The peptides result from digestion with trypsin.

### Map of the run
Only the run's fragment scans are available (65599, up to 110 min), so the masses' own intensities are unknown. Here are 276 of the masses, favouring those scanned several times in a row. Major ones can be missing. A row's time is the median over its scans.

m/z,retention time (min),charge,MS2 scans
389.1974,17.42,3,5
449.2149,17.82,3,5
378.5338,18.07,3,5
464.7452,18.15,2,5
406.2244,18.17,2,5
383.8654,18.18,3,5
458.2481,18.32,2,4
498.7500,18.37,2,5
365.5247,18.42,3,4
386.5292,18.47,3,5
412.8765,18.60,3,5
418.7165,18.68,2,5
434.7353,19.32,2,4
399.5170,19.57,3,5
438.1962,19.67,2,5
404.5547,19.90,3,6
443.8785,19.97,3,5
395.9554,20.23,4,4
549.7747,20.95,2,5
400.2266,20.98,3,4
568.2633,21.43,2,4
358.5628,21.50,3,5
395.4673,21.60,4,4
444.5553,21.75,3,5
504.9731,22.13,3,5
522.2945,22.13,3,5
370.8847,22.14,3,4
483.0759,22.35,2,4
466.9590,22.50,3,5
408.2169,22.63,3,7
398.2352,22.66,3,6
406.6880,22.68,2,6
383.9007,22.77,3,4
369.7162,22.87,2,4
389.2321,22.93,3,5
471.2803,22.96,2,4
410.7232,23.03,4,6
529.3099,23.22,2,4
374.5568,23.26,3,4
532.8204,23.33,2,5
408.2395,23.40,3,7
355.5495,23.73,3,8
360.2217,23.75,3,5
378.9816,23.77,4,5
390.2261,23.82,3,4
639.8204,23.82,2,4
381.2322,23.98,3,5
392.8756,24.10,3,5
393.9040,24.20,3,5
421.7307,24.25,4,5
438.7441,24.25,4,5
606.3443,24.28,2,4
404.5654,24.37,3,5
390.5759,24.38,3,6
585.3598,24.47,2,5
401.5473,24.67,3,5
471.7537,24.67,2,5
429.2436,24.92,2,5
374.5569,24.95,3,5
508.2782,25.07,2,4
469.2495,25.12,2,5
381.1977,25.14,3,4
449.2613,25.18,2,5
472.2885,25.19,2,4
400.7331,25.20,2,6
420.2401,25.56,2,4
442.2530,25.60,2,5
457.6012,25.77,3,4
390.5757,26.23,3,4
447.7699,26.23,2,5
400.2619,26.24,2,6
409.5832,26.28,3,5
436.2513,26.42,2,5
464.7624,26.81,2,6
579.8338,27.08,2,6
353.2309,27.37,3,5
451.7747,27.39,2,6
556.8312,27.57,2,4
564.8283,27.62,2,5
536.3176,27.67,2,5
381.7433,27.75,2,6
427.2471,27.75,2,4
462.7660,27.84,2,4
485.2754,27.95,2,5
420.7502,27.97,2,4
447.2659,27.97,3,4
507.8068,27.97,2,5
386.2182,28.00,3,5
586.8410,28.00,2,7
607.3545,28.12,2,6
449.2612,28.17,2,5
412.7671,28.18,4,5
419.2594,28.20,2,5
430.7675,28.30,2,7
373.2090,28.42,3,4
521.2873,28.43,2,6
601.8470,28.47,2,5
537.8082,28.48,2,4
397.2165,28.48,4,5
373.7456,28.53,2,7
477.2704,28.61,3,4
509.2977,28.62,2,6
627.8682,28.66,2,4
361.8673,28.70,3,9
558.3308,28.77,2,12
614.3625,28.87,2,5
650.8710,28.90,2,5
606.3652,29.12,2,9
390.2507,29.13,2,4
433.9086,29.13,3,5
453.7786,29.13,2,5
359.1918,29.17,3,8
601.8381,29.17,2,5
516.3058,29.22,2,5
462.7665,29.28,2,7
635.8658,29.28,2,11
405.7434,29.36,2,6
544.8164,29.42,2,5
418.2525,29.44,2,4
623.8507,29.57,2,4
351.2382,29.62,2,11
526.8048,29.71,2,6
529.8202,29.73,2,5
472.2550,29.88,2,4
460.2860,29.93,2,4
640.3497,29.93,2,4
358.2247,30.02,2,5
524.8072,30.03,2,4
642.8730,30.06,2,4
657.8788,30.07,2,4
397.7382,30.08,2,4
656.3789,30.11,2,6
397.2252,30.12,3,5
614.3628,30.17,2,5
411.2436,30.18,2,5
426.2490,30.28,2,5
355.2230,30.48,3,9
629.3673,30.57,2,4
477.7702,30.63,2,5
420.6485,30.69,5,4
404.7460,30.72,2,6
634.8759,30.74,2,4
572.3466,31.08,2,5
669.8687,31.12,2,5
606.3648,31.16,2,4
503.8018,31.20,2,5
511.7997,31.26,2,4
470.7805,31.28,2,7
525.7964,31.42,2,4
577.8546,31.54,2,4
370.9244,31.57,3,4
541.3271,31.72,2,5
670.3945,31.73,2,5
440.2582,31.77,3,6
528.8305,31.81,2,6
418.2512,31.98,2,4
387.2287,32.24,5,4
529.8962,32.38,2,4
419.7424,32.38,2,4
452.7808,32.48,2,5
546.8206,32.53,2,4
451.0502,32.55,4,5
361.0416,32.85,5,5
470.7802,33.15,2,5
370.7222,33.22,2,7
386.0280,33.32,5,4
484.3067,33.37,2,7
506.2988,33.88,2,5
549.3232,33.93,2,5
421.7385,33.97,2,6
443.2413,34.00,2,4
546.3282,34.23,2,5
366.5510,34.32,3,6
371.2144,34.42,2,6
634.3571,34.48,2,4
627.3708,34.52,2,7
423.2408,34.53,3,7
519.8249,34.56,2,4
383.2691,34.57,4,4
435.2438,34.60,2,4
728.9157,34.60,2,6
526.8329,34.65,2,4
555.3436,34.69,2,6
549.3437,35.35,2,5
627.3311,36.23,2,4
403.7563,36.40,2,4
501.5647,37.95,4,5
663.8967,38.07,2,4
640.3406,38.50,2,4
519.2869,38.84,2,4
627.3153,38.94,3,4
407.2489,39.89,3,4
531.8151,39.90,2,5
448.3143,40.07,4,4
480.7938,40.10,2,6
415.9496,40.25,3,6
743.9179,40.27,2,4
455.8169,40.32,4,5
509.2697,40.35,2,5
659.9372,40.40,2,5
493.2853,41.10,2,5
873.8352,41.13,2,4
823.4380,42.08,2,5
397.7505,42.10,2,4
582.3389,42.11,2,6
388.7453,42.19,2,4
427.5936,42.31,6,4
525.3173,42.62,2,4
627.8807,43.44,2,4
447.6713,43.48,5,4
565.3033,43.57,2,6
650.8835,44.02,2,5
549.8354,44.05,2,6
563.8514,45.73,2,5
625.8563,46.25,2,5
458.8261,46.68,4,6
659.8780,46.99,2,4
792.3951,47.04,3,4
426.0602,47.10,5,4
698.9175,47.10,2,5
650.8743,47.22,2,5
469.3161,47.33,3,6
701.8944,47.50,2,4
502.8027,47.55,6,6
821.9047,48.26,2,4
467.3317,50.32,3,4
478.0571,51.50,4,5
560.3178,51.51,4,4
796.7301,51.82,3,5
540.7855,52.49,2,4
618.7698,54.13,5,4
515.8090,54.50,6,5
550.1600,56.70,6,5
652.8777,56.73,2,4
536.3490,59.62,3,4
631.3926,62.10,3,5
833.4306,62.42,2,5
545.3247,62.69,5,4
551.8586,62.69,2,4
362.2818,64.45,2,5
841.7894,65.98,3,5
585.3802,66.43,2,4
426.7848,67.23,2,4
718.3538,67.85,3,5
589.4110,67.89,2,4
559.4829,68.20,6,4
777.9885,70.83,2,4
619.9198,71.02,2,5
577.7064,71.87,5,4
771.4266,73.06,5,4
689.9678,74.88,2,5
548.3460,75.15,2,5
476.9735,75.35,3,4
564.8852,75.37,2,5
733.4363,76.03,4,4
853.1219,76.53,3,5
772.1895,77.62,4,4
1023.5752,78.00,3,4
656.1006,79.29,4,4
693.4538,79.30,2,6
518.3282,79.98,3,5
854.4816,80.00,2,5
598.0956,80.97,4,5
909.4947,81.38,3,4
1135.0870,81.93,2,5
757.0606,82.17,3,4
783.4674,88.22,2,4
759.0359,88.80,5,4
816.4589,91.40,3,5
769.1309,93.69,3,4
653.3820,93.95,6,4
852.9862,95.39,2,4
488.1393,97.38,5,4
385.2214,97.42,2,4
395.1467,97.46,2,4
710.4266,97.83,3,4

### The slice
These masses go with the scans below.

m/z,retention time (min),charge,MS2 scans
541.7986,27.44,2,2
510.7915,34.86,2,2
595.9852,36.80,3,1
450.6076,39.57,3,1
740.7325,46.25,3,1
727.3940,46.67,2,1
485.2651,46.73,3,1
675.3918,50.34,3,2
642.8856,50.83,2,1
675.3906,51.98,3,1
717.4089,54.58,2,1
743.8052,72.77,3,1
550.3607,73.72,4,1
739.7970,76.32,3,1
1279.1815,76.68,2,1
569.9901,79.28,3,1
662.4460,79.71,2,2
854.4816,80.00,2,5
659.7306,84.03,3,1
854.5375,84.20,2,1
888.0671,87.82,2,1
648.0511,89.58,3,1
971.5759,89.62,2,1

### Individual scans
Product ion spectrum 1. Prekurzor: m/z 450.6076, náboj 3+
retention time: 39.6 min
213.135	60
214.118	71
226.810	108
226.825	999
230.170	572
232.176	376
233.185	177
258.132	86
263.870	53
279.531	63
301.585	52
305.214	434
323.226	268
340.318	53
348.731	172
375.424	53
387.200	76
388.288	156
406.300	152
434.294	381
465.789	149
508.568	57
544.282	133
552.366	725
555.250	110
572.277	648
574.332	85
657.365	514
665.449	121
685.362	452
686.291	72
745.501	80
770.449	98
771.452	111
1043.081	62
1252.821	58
Marked peaks: 258.13 b4(2+); 305.21 tag ion; 387.20 b3; 434.29 y1-NH3; 544.28 a5; 552.37 y2; 555.25 b5-NH3; 572.28 b5; 657.37 a6; 665.45 y3; 685.36 b6
Shortlist:
* RTEQGLITK[TMTpro], probability 99%

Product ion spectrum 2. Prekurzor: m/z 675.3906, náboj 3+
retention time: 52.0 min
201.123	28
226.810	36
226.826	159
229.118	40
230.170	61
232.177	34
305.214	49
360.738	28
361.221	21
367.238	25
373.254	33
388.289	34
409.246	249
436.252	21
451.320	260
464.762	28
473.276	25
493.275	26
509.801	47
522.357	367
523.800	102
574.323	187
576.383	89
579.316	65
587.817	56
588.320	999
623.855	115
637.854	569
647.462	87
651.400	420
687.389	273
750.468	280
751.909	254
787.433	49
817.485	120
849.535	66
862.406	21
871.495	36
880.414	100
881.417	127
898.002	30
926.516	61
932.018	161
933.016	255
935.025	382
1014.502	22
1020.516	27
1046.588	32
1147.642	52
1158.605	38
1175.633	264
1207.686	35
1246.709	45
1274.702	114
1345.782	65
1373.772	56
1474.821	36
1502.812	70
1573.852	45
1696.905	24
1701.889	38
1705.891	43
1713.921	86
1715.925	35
Marked peaks: 201.12 internal EV-CO; 229.12 internal EV; 305.21 tag ion; 409.25 b4(2+); 436.25 b5-NH3(2+); 451.32 y1; 464.76 b6-NH3(2+); 473.28 b6(2+); 522.36 y2; 523.80 b7(2+); 579.32 b8-H2O(2+); 588.32 b8(2+); 637.85 b9(2+); 651.40 y3; 687.39 b10(2+); 750.47 y4; 751.91 b11(2+); 787.43 b12(2+); 817.49 b4; 849.54 y5; 871.50 b5-NH3; 1046.59 b7; 1147.64 a8; 1158.61 b8-NH3; 1175.63 b8; 1207.69 y9; 1246.71 a9; 1274.70 b9; 1345.78 a10; 1373.77 b10; 1474.82 a11; 1502.81 b11; 1573.85 b12
Shortlist:
* [TMTpro]-RIQN[Deamidated]AGTEVVEAK[TMTpro], probability 70%
* [TMTpro]-RIQ[Deamidated]NAGTEVVEAK[TMTpro], probability 25%

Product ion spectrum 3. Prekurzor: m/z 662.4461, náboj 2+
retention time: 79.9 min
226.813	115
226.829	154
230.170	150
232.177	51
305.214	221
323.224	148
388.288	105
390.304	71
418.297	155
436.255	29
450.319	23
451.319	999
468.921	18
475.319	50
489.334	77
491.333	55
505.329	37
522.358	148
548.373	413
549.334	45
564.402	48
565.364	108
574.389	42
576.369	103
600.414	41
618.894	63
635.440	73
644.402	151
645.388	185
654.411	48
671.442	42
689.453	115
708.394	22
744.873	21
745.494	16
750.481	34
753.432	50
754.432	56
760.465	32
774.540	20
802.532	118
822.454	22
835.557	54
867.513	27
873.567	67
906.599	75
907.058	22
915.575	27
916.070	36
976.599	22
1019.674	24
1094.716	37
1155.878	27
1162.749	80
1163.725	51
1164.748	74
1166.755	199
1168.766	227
Marked peaks: 305.21 tag ion; 390.30 a1; 418.30 b1; 451.32 y1; 489.33 b2; 505.33 y2-NH3; 522.36 y2; 548.37 a3; 576.37 b3; 635.44 y3; 671.44 b4-H2O; 689.45 b4; 774.54 a5; 802.53 b5; 835.56 y5; 873.57 b6; 906.60 y6
Shortlist:
* [TMTpro]-LASILAK[TMTpro], probability 65%
* [TMTpro]-IASLLAK[TMTpro], probability 35%

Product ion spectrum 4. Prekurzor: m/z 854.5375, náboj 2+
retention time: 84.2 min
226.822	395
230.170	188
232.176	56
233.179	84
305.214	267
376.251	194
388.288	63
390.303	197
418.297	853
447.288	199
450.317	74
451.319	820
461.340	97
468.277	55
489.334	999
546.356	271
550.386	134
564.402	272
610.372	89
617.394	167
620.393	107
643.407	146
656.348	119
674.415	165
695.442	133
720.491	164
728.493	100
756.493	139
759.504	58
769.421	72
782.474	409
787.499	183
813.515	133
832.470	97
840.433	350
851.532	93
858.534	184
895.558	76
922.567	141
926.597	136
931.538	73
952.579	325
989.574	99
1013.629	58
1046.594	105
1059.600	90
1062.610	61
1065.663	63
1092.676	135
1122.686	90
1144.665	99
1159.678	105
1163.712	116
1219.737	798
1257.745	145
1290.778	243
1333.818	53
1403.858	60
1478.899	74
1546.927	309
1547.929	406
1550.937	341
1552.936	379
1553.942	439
Marked peaks: 305.21 tag ion; 390.30 a1; 418.30 b1; 451.32 y1; 461.34 a2; 468.28 y6-NH3(2+); 489.33 b2; 564.40 y2; 610.37 y9(2+); 643.41 b4; 695.44 y3; 728.49 a5; 756.49 b5; 782.47 y4; 813.52 b6; 895.56 y5; 926.60 b7; 952.58 y6; 1013.63 b8; 1065.66 y7; 1122.69 y8; 1144.67 b9; 1219.74 y9; 1257.75 b10; 1290.78 y10
Shortlist:
* [TMTpro]-LAPGIGISMIK[TMTpro], probability 99%

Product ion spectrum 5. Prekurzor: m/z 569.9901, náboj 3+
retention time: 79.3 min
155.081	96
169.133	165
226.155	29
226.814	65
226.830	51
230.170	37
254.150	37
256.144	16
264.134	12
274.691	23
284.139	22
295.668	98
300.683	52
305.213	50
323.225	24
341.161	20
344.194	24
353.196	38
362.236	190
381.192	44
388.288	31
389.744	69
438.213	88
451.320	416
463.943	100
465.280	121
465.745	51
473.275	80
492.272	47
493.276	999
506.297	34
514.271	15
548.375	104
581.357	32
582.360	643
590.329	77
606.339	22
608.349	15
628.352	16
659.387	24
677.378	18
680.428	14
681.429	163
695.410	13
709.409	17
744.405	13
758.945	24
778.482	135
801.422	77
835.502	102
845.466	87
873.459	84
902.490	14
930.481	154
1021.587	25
Marked peaks: 155.08 internal GP; 254.15 internal GPV; 256.14 internal PW-CO; 284.14 internal PW; 305.21 tag ion; 341.16 internal PWG; 362.24 b1; 381.19 internal PPW; 389.74 y4(2+); 438.21 internal PPWG; 451.32 y1; 465.28 a2; 493.28 b2; 582.36 y2; 590.33 b3; 608.35 y8(2+); 681.43 y3; 778.48 y4; 835.50 y5; 845.47 a5; 873.46 b5; 902.49 a6; 930.48 b6; 1021.59 y6
Shortlist:
* [TMTpro]-GMPPWGPVMK[TMTpro], probability 99%

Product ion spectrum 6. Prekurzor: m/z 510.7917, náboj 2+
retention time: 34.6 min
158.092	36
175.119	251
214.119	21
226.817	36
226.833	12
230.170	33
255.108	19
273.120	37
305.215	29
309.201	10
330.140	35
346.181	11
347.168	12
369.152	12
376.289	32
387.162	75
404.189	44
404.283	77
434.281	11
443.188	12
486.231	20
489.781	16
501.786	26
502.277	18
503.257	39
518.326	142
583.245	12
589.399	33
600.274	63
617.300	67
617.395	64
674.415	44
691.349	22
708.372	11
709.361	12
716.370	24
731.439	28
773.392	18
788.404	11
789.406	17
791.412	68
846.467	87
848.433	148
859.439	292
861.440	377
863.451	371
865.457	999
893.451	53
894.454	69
Marked peaks: 158.09 y1-NH3; 175.12 y1; 214.12 internal VGG; 273.12 y2-NH3; 305.22 tag ion; 330.14 y3-NH3; 347.17 y3; 376.29 a1; 387.16 y4-NH3; 404.19 y4; 404.28 b1; 486.23 y5-NH3; 501.79 precursor-H2O(2+); 502.28 precursor-NH3(2+); 503.26 y5; 518.33 b2; 589.40 a3; 600.27 y6-NH3; 617.30 y6; 617.40 b3; 674.42 b4; 731.44 b5; 846.47 b6
Shortlist:
* [TMTpro]-VNVGGDR, probability 99%

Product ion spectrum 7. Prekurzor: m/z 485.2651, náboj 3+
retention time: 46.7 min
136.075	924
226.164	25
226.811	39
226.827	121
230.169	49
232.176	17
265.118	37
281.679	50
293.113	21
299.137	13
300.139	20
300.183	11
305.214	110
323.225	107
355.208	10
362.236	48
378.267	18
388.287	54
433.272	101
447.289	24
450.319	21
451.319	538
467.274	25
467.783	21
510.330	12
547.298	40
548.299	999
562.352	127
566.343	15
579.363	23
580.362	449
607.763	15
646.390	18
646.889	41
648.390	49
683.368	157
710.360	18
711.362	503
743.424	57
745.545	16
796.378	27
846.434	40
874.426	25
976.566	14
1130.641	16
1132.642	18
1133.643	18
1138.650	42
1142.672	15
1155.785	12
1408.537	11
Marked peaks: 136.08 Y immonium; 226.16 y1(2+); 265.12 internal YE-CO; 281.68 y2-H2O(2+); 293.11 internal YE; 305.21 tag ion; 362.24 b1; 433.27 b2; 451.32 y1; 548.30 b3; 562.35 y2-H2O; 580.36 y2; 683.37 a4; 711.36 b4; 743.42 y3; 846.43 a5; 874.43 b5
Shortlist:
* [TMTpro]-GADYYEK[TMTpro], probability 99%

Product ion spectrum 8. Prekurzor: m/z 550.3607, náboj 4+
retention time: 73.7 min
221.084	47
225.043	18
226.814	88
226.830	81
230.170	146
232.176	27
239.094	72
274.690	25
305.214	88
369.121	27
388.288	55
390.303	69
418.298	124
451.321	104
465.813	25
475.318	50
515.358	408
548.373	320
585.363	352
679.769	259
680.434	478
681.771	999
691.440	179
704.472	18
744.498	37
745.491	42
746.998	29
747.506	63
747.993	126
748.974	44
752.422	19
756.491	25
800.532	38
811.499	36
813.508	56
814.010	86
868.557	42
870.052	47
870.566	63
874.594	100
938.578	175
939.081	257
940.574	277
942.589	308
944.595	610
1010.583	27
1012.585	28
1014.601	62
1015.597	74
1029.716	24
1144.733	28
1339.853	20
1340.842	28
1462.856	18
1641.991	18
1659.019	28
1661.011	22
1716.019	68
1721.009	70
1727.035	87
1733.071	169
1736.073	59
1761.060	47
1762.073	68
Marked peaks: 274.69 y2(2+); 305.21 tag ion; 390.30 a1; 418.30 b1; 451.32 y1; 475.32 b2; 515.36 y6(2+); 548.37 y2; 585.36 b5(2+); 691.44 b7(2+); 704.47 y3; 752.42 internal GFK[TMTpro]D; 800.53 y4-NH3; 1029.72 y6; 1144.73 y7
Shortlist:
* [TMTpro]-LGFK[TMTpro]DVLIRPK[TMTpro], probability 99%

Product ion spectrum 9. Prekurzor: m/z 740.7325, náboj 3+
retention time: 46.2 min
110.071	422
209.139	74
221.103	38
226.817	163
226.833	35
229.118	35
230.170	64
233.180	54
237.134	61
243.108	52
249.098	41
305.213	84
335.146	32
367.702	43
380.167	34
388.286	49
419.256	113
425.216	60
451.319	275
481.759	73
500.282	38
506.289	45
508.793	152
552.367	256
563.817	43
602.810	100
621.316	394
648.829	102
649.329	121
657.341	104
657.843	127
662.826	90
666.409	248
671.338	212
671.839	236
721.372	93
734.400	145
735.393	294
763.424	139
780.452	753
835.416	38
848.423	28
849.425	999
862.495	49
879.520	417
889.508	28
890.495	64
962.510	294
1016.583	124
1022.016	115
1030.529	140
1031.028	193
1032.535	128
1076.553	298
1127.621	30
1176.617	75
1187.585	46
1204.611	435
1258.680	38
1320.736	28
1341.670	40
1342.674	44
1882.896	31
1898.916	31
Marked peaks: 110.07 H immonium; 209.14 internal HV-CO; 229.12 internal DL; 237.13 internal HV; 243.11 internal NQ; 305.21 tag ion; 380.17 internal NQH; 419.26 b1; 451.32 y1; 500.28 y6-NH3(2+); 506.29 b2; 508.79 y6(2+); 552.37 y2; 563.82 y7-H2O(2+); 621.32 b3; 662.83 b9-NH3(2+); 666.41 y3; 671.34 b9(2+); 671.84 b9(2+)+i; 734.40 b4; 735.39 y10-NH3(2+); 763.42 y4-NH3; 780.45 y4; 849.43 b5; 862.50 y5-NH3; 879.52 y5; 962.51 b6; 1016.58 y6; 1076.55 b7; 1127.62 y7-NH3; 1176.62 a8; 1187.59 b8-NH3; 1204.61 b8; 1258.68 y8; 1341.67 b9; 1342.67 b9+i
Shortlist:
* [TMTpro]-NSDLDINQHVNNTK[TMTpro], probability 99%

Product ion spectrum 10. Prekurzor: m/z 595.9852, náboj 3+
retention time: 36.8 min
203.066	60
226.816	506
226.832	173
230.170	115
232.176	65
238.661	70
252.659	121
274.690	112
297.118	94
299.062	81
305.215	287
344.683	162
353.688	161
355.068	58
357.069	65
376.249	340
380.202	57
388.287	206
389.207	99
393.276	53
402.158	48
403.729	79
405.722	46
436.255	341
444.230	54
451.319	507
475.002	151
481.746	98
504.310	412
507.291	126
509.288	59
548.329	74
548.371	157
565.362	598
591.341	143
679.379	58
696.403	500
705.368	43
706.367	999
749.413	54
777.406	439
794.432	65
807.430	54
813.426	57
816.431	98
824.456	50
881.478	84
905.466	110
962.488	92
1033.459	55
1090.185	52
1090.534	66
Marked peaks: 203.07 internal SD; 305.22 tag ion; 376.25 b1; 402.16 internal QSDA; 451.32 y1; 504.31 b2; 548.33 y2-NH3; 565.36 y2; 591.34 b3; 679.38 y3-NH3; 696.40 y3; 706.37 b4; 749.41 a5; 777.41 b5; 807.43 y4-NH3; 824.46 y4; 881.48 y5; 905.47 b6; 962.49 b7; 1090.53 b8
Shortlist:
* [TMTpro]-AQSDAQGQMNK[TMTpro], probability 99%

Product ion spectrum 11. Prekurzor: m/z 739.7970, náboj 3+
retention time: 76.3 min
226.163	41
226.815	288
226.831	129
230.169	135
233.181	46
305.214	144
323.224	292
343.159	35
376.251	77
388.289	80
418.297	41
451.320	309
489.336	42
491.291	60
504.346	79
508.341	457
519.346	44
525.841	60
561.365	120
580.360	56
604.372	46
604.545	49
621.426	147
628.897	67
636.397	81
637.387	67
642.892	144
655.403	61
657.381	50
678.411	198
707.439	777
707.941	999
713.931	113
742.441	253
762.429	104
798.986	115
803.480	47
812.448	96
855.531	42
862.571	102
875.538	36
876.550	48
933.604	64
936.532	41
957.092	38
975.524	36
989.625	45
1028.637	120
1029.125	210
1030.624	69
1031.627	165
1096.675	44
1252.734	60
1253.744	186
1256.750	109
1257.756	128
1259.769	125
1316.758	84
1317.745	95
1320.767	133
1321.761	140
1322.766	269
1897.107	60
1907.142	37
Marked peaks: 226.16 y1(2+); 305.21 tag ion; 376.25 b1; 451.32 y1; 489.34 b2; 508.34 y2; 525.84 b4(2+); 561.37 b5(2+); 621.43 y3; 642.89 b6(2+); 678.41 b7(2+); 713.93 b8(2+); 742.44 b9(2+); 798.99 b10(2+); 855.53 b11(2+); 862.57 y6; 933.60 y7; 1096.68 y8
Shortlist:
* [TMTpro]-AIK[TMTpro]EAYAAGLLGK[TMTpro], probability 99%

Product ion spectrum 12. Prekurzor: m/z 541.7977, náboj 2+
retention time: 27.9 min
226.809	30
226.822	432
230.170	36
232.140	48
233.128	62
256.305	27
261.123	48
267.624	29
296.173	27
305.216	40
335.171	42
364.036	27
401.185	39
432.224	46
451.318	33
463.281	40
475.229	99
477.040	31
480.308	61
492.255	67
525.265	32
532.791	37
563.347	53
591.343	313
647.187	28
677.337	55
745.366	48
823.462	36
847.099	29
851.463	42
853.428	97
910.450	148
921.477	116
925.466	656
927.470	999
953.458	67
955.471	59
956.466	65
Marked peaks: 232.14 y2; 305.22 tag ion; 463.28 b2; 475.23 y4-NH3; 492.26 y4; 532.79 precursor-H2O(2+); 563.35 a3; 591.34 b3; 677.34 y6; 823.46 a5; 851.46 b5
Shortlist:
* [TMTpro]-TGQPYGR, probability 55%

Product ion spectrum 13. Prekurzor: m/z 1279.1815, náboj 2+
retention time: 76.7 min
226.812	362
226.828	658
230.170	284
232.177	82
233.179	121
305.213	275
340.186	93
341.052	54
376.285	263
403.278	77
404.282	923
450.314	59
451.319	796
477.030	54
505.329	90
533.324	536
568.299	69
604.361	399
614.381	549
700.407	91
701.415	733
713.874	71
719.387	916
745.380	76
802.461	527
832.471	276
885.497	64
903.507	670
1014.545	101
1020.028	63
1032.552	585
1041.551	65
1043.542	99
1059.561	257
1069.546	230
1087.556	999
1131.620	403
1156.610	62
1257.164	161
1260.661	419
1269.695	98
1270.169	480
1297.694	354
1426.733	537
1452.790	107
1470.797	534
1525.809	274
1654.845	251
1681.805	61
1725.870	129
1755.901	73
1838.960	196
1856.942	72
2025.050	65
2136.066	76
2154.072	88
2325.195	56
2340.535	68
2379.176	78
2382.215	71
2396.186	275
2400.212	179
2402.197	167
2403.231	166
Marked peaks: 305.21 tag ion; 340.19 internal PIE; 376.29 a1; 404.28 b1; 451.32 y1; 505.33 a2; 533.32 b2; 568.30 internal PIEVE; 604.36 b3; 614.38 y2; 701.42 y3; 719.39 b4; 802.46 y4; 832.47 b5; 885.50 y5-H2O; 903.51 y5; 1014.55 y6-H2O; 1032.55 y6; 1059.56 a8; 1069.55 b8-H2O; 1087.56 b8; 1131.62 y7; 1260.66 y8; 1269.70 a10; 1270.17 precursor-H2O(2+); 1297.69 b10; 1426.73 b11; 1452.79 y10-H2O; 1470.80 y10; 1525.81 b12; 1654.85 b13; 1725.87 y13; 1755.90 b14; 1838.96 y14; 1856.94 b15; 2136.07 y17-H2O; 2154.07 y17
Shortlist:
* [TMTpro]-VEADLN[Ammonia-loss]GTPIEVETTSYK[TMTpro], probability 70%

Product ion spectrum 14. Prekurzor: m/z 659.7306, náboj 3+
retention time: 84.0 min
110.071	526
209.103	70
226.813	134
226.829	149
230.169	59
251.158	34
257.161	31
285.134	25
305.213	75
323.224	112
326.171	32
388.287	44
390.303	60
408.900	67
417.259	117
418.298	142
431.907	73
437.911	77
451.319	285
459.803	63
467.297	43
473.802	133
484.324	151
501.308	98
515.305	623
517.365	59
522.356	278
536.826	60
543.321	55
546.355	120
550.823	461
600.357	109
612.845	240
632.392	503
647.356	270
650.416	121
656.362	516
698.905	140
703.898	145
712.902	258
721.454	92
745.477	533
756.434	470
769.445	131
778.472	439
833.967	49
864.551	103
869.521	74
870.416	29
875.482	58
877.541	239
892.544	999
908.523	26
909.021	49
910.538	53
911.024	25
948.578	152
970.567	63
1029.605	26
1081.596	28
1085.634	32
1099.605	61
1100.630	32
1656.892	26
Marked peaks: 110.07 H immonium; 209.10 internal HA; 285.13 internal FH; 305.21 tag ion; 390.30 a1; 418.30 b1; 451.32 y1; 515.31 b6(2+); 517.37 b2; 522.36 y2; 543.32 y8(2+); 550.82 b7(2+); 600.36 b8(2+); 632.39 b3; 650.42 y3; 721.45 y4; 745.48 b4; 778.47 y5; 864.55 a5; 877.54 y6; 892.54 b5; 948.58 y7; 1029.61 b6; 1085.63 y8; 1100.63 b7
Shortlist:
* [TMTpro]-IVDLFHAVGAQAK[TMTpro], probability 99%

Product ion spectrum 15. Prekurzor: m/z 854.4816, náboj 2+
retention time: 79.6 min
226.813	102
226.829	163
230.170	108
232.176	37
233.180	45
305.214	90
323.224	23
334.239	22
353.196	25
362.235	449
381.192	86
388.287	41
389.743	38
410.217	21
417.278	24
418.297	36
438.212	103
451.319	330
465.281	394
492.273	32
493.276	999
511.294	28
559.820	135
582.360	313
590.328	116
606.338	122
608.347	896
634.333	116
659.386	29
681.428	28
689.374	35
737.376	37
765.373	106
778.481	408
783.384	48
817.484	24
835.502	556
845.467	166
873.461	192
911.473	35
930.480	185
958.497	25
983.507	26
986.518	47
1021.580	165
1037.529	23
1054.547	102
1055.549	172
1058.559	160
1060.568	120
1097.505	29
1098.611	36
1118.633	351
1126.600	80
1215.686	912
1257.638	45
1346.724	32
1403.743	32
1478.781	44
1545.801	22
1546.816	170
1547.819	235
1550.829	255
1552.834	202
Same neutral mass as scan 5, at another charge and at about the same time. Recurring here: that scan's b6, y1, y2, y3, y4, y5, y6 and y8(2+).
Marked peaks: 305.21 tag ion; 334.24 a1; 362.24 b1; 381.19 internal PPW; 438.21 internal PPWG; 451.32 y1; 465.28 a2; 493.28 b2; 511.29 y6(2+); 559.82 y7(2+); 582.36 y2; 590.33 b3; 608.35 y8(2+); 634.33 internal PPWGPV; 681.43 y3; 778.48 y4; 835.50 y5; 845.47 a5; 873.46 b5; 930.48 b6; 1021.58 y6; 1098.61 a8; 1118.63 y7; 1126.60 b8; 1215.69 y8; 1257.64 b9; 1346.72 y9
Shortlist:
* [TMTpro]-GMPPWGPVMK[TMTpro], probability 99%

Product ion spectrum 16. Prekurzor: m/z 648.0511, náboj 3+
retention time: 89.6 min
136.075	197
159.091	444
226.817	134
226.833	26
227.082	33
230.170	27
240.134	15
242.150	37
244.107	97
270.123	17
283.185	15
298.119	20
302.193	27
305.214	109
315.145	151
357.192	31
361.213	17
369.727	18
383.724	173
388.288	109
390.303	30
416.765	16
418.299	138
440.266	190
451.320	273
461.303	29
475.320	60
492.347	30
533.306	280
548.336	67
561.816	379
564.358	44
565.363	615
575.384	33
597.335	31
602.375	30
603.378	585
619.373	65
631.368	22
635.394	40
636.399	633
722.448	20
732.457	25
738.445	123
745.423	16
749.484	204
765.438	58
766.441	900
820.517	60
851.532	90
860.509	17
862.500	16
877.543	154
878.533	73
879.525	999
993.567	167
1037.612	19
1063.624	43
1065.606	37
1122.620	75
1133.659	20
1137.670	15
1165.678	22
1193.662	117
Marked peaks: 136.08 Y immonium; 159.09 W immonium; 242.15 internal GAL; 244.11 internal WG; 283.19 y2(2+); 305.21 tag ion; 315.15 internal WGA; 357.19 internal LWG; 390.30 a1; 418.30 b1; 451.32 y1; 475.32 b2; 548.34 y2-NH3; 565.36 y2; 575.38 a3; 603.38 b3; 619.37 y3-NH3; 636.40 y3; 732.46 y4-NH3; 738.45 a4; 749.48 y4; 766.44 b4; 820.52 y5; 851.53 a5; 860.51 y6-NH3; 862.50 b5-NH3; 877.54 y6; 879.53 b5; 1037.61 a6; 1063.62 y7; 1065.61 b6; 1122.62 b7; 1193.66 b8
Shortlist:
* [TMTpro]-IGQYLWGALANK[TMTpro], probability 99%

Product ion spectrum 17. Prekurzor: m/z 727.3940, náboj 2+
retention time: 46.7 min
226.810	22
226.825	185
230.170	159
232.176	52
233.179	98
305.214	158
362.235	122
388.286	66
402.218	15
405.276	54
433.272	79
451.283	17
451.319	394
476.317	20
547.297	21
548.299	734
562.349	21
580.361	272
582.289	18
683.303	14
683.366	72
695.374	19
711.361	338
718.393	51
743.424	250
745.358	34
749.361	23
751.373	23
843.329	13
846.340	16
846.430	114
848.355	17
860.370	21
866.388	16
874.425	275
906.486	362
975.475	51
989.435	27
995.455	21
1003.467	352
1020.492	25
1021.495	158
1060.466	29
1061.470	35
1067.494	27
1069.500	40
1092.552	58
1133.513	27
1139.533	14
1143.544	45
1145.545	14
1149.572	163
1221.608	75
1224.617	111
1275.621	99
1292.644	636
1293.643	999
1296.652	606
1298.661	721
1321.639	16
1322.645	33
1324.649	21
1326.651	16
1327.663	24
The same neutral mass as scan 7, in a different charge state and at about the same time. Recurring here: that scan's b1, b2, b3, b4, b5, y1, y2 and y3.
Marked peaks: 305.21 tag ion; 362.24 b1; 405.28 a2; 433.27 b2; 451.32 y1; 548.30 b3; 562.35 y2-H2O; 580.36 y2; 683.37 a4; 711.36 b4; 718.39 precursor-H2O(2+); 743.42 y3; 846.43 a5; 874.43 b5; 906.49 y4; 975.48 a6; 1003.47 b6; 1092.55 y6
Shortlist:
* [TMTpro]-GADYYEK[TMTpro], probability 99%

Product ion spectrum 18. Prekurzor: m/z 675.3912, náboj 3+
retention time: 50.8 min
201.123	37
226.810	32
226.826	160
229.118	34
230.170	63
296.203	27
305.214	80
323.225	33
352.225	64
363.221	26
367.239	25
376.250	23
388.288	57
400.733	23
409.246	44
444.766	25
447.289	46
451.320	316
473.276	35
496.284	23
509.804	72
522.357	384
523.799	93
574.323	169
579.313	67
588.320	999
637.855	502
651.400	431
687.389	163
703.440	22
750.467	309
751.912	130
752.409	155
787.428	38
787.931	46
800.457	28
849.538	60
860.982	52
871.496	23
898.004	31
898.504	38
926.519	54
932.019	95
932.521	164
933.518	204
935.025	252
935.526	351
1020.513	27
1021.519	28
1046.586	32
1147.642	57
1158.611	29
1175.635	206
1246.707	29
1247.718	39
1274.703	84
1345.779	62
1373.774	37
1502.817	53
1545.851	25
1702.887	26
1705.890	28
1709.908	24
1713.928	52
Marked peaks: 201.12 internal EV-CO; 229.12 internal EV; 305.21 tag ion; 352.23 b3(2+); 400.73 b4-NH3(2+); 409.25 b4(2+); 444.77 b5(2+); 451.32 y1; 473.28 b6(2+); 522.36 y2; 523.80 b7(2+); 579.31 b8-H2O(2+); 588.32 b8(2+); 637.86 b9(2+); 651.40 y3; 687.39 b10(2+); 703.44 b3; 750.47 y4; 751.91 b11(2+); 752.41 b11(2+)+i; 787.43 b12(2+); 787.93 b12(2+)+i; 800.46 b4-NH3; 849.54 y5; 871.50 b5-NH3; 1046.59 b7; 1147.64 a8; 1158.61 b8-NH3; 1175.64 b8; 1246.71 a9; 1247.72 a9+i; 1274.70 b9; 1345.78 a10; 1373.77 b10; 1502.82 b11; 1545.85 y12-H2O
Shortlist:
* [TMTpro]-RIQ[Deamidated]NAGTEVVEAK[TMTpro], probability 95%

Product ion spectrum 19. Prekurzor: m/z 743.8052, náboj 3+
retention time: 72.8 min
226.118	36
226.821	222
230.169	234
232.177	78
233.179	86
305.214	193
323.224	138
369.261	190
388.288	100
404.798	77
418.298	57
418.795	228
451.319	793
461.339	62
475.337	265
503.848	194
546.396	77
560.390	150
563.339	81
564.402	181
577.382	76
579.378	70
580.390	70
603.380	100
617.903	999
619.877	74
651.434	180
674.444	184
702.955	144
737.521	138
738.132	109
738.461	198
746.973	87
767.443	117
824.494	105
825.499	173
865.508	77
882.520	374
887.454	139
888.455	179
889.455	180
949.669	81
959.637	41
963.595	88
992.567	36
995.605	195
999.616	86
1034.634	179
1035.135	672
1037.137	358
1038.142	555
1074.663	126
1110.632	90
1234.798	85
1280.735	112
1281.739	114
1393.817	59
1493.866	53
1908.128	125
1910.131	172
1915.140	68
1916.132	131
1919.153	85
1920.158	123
Marked peaks: 305.21 tag ion; 369.26 b1(2+); 418.80 b2(2+); 451.32 y1; 475.34 b3(2+); 503.85 b4(2+); 546.40 y2-H2O; 560.39 b5(2+); 564.40 y2; 617.90 b6(2+); 651.43 y3; 674.44 b7(2+); 702.96 b8(2+); 737.52 b1; 738.13 precursor-NH3(3+); 738.46 y4; 824.49 b11-H2O(2+); 825.50 y5; 882.52 y6; 949.67 b3; 995.61 y7; 1110.63 y8; 1234.80 b6; 1280.74 y10; 1281.74 y10+i; 1393.82 y11
Shortlist:
* [TMTpro]-K[TMTpro]VIGLDIGSSSIK[TMTpro], probability 99%

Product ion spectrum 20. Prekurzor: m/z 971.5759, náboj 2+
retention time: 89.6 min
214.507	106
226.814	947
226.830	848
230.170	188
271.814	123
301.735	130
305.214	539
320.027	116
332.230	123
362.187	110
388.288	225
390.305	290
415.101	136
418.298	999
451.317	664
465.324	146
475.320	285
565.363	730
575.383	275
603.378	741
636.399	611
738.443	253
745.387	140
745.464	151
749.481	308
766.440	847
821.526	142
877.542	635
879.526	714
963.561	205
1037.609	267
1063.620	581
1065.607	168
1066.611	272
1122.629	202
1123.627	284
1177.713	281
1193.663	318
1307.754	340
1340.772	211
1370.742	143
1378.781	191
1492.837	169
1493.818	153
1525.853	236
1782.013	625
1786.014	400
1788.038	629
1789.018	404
Same neutral mass as scan 16, in a different charge state and at about the same time. Shared peaks include scan 16's b7, b8, y1, y2, y3, y4, y6 and y7.
Marked peaks: 305.21 tag ion; 390.31 a1; 418.30 b1; 451.32 y1; 475.32 b2; 565.36 y2; 575.38 a3; 603.38 b3; 636.40 y3; 738.44 a4; 749.48 y4; 766.44 b4; 877.54 y6; 879.53 b5; 1037.61 a6; 1063.62 y7; 1065.61 b6; 1122.63 b7; 1193.66 b8
Shortlist:
* [TMTpro]-IGQYLWGALANK[TMTpro], probability 99%

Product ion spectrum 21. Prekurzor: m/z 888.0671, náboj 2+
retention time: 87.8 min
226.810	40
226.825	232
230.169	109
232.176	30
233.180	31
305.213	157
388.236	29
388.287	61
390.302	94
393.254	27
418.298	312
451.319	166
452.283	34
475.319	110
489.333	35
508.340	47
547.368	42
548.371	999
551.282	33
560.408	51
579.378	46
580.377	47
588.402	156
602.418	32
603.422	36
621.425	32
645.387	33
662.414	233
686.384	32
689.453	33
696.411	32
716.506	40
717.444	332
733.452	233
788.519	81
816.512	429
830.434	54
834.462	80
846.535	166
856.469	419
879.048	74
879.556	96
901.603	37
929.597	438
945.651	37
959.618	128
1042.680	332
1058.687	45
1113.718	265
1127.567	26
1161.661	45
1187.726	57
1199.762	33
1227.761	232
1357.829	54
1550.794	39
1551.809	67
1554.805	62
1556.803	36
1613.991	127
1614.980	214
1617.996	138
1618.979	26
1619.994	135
Marked peaks: 305.21 tag ion; 390.30 a1; 418.30 b1; 451.32 y1; 475.32 b2; 548.37 y2; 560.41 a3; 588.40 b3; 645.39 y3-NH3; 662.41 y3; 689.45 a4; 717.44 b4; 733.45 y4; 788.52 a5; 816.51 b5; 846.54 y5; 879.56 precursor-NH3(2+); 901.60 a6; 929.60 b6; 959.62 y6; 1042.68 b7; 1058.69 y7; 1113.72 b8; 1187.73 y8; 1199.76 a9; 1227.76 b9; 1357.83 y10
Shortlist:
* [TMTpro]-LGLEVLLANPK[TMTpro], probability 99%

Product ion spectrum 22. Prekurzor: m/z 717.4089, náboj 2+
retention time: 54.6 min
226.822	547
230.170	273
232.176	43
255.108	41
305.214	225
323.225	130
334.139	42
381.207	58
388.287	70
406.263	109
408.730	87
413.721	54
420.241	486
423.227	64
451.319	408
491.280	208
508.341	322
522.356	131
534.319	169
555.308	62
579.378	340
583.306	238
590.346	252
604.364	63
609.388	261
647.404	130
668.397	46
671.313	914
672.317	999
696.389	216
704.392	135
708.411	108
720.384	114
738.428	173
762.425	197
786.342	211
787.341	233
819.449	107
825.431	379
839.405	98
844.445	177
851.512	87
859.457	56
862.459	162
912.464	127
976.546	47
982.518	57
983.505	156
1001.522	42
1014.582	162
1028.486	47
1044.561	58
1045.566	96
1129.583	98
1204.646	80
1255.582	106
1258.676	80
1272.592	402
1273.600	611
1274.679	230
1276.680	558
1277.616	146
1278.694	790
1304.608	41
Marked peaks: 305.21 tag ion; 420.24 b1; 451.32 y1; 522.36 y2; 555.31 a2; 583.31 b2; 609.39 y3; 668.40 a3; 696.39 b3; 708.41 precursor-H2O(2+); 738.43 y4; 825.43 b4; 851.51 y5; 912.46 b5; 983.51 b6; 1014.58 y6
Shortlist:
* [TMTpro]-DYLQ[Deamidated]SAK[TMTpro], probability 99%

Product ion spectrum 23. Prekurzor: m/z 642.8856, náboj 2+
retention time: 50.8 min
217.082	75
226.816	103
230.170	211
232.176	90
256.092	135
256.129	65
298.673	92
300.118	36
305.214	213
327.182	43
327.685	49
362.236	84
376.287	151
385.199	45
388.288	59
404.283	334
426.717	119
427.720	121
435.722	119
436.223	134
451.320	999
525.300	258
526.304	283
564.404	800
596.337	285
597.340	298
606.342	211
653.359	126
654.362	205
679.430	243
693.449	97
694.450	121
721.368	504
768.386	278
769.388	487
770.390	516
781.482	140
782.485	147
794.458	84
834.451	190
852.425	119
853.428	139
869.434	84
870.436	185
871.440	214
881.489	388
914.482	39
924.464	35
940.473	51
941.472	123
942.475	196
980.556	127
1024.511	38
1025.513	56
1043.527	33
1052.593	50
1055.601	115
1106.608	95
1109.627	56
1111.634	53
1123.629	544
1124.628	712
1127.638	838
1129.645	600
Marked peaks: no assignments
Shortlist: none found
Seems to contain ions of: [TMTpro]-GYAGDTATTSEIK[TMTpro]/3 at m/z 641.35, with 451.32 y1; 525.30 b2; 564.40 y2; 596.34 b3; 653.36 b4; 693.45 y3; 768.39 b5; 869.43 b6; 940.47 b7

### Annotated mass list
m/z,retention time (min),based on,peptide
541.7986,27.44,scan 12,[TMTpro]-TGQPYGR (uncertain)
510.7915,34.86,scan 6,[TMTpro]-VNVGGDR
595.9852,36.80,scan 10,[TMTpro]-AQSDAQGQMNK[TMTpro]
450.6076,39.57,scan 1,RTEQGLITK[TMTpro]
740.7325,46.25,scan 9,[TMTpro]-NSDLDINQHVNNTK[TMTpro]
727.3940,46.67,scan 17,[TMTpro]-GADYYEK[TMTpro]
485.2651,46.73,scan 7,[TMTpro]-GADYYEK[TMTpro]
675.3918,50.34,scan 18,[TMTpro]-RIQ[Deamidated]NAGTEVVEAK[TMTpro]
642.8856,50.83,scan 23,unknown
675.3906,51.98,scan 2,[TMTpro]-RIQN[Deamidated]AGTEVVEAK[TMTpro] (site uncertain)
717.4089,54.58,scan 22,[TMTpro]-DYLQ[Deamidated]SAK[TMTpro]
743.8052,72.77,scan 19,[TMTpro]-K[TMTpro]VIGLDIGSSSIK[TMTpro]
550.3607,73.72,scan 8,[TMTpro]-LGFK[TMTpro]DVLIRPK[TMTpro]
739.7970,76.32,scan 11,[TMTpro]-AIK[TMTpro]EAYAAGLLGK[TMTpro]
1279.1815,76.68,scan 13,[TMTpro]-VEADLN[Ammonia-loss]GTPIEVETTSYK[TMTpro] (uncertain)
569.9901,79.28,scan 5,[TMTpro]-GMPPWGPVMK[TMTpro]
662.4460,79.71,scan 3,[TMTpro]-LASILAK[TMTpro] (I or L uncertain)
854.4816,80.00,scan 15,[TMTpro]-GMPPWGPVMK[TMTpro]
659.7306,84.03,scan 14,[TMTpro]-IVDLFHAVGAQAK[TMTpro]
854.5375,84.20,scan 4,[TMTpro]-LAPGIGISMIK[TMTpro]
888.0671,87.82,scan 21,[TMTpro]-LGLEVLLANPK[TMTpro]
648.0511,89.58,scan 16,[TMTpro]-IGQYLWGALANK[TMTpro]
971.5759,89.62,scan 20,[TMTpro]-IGQYLWGALANK[TMTpro]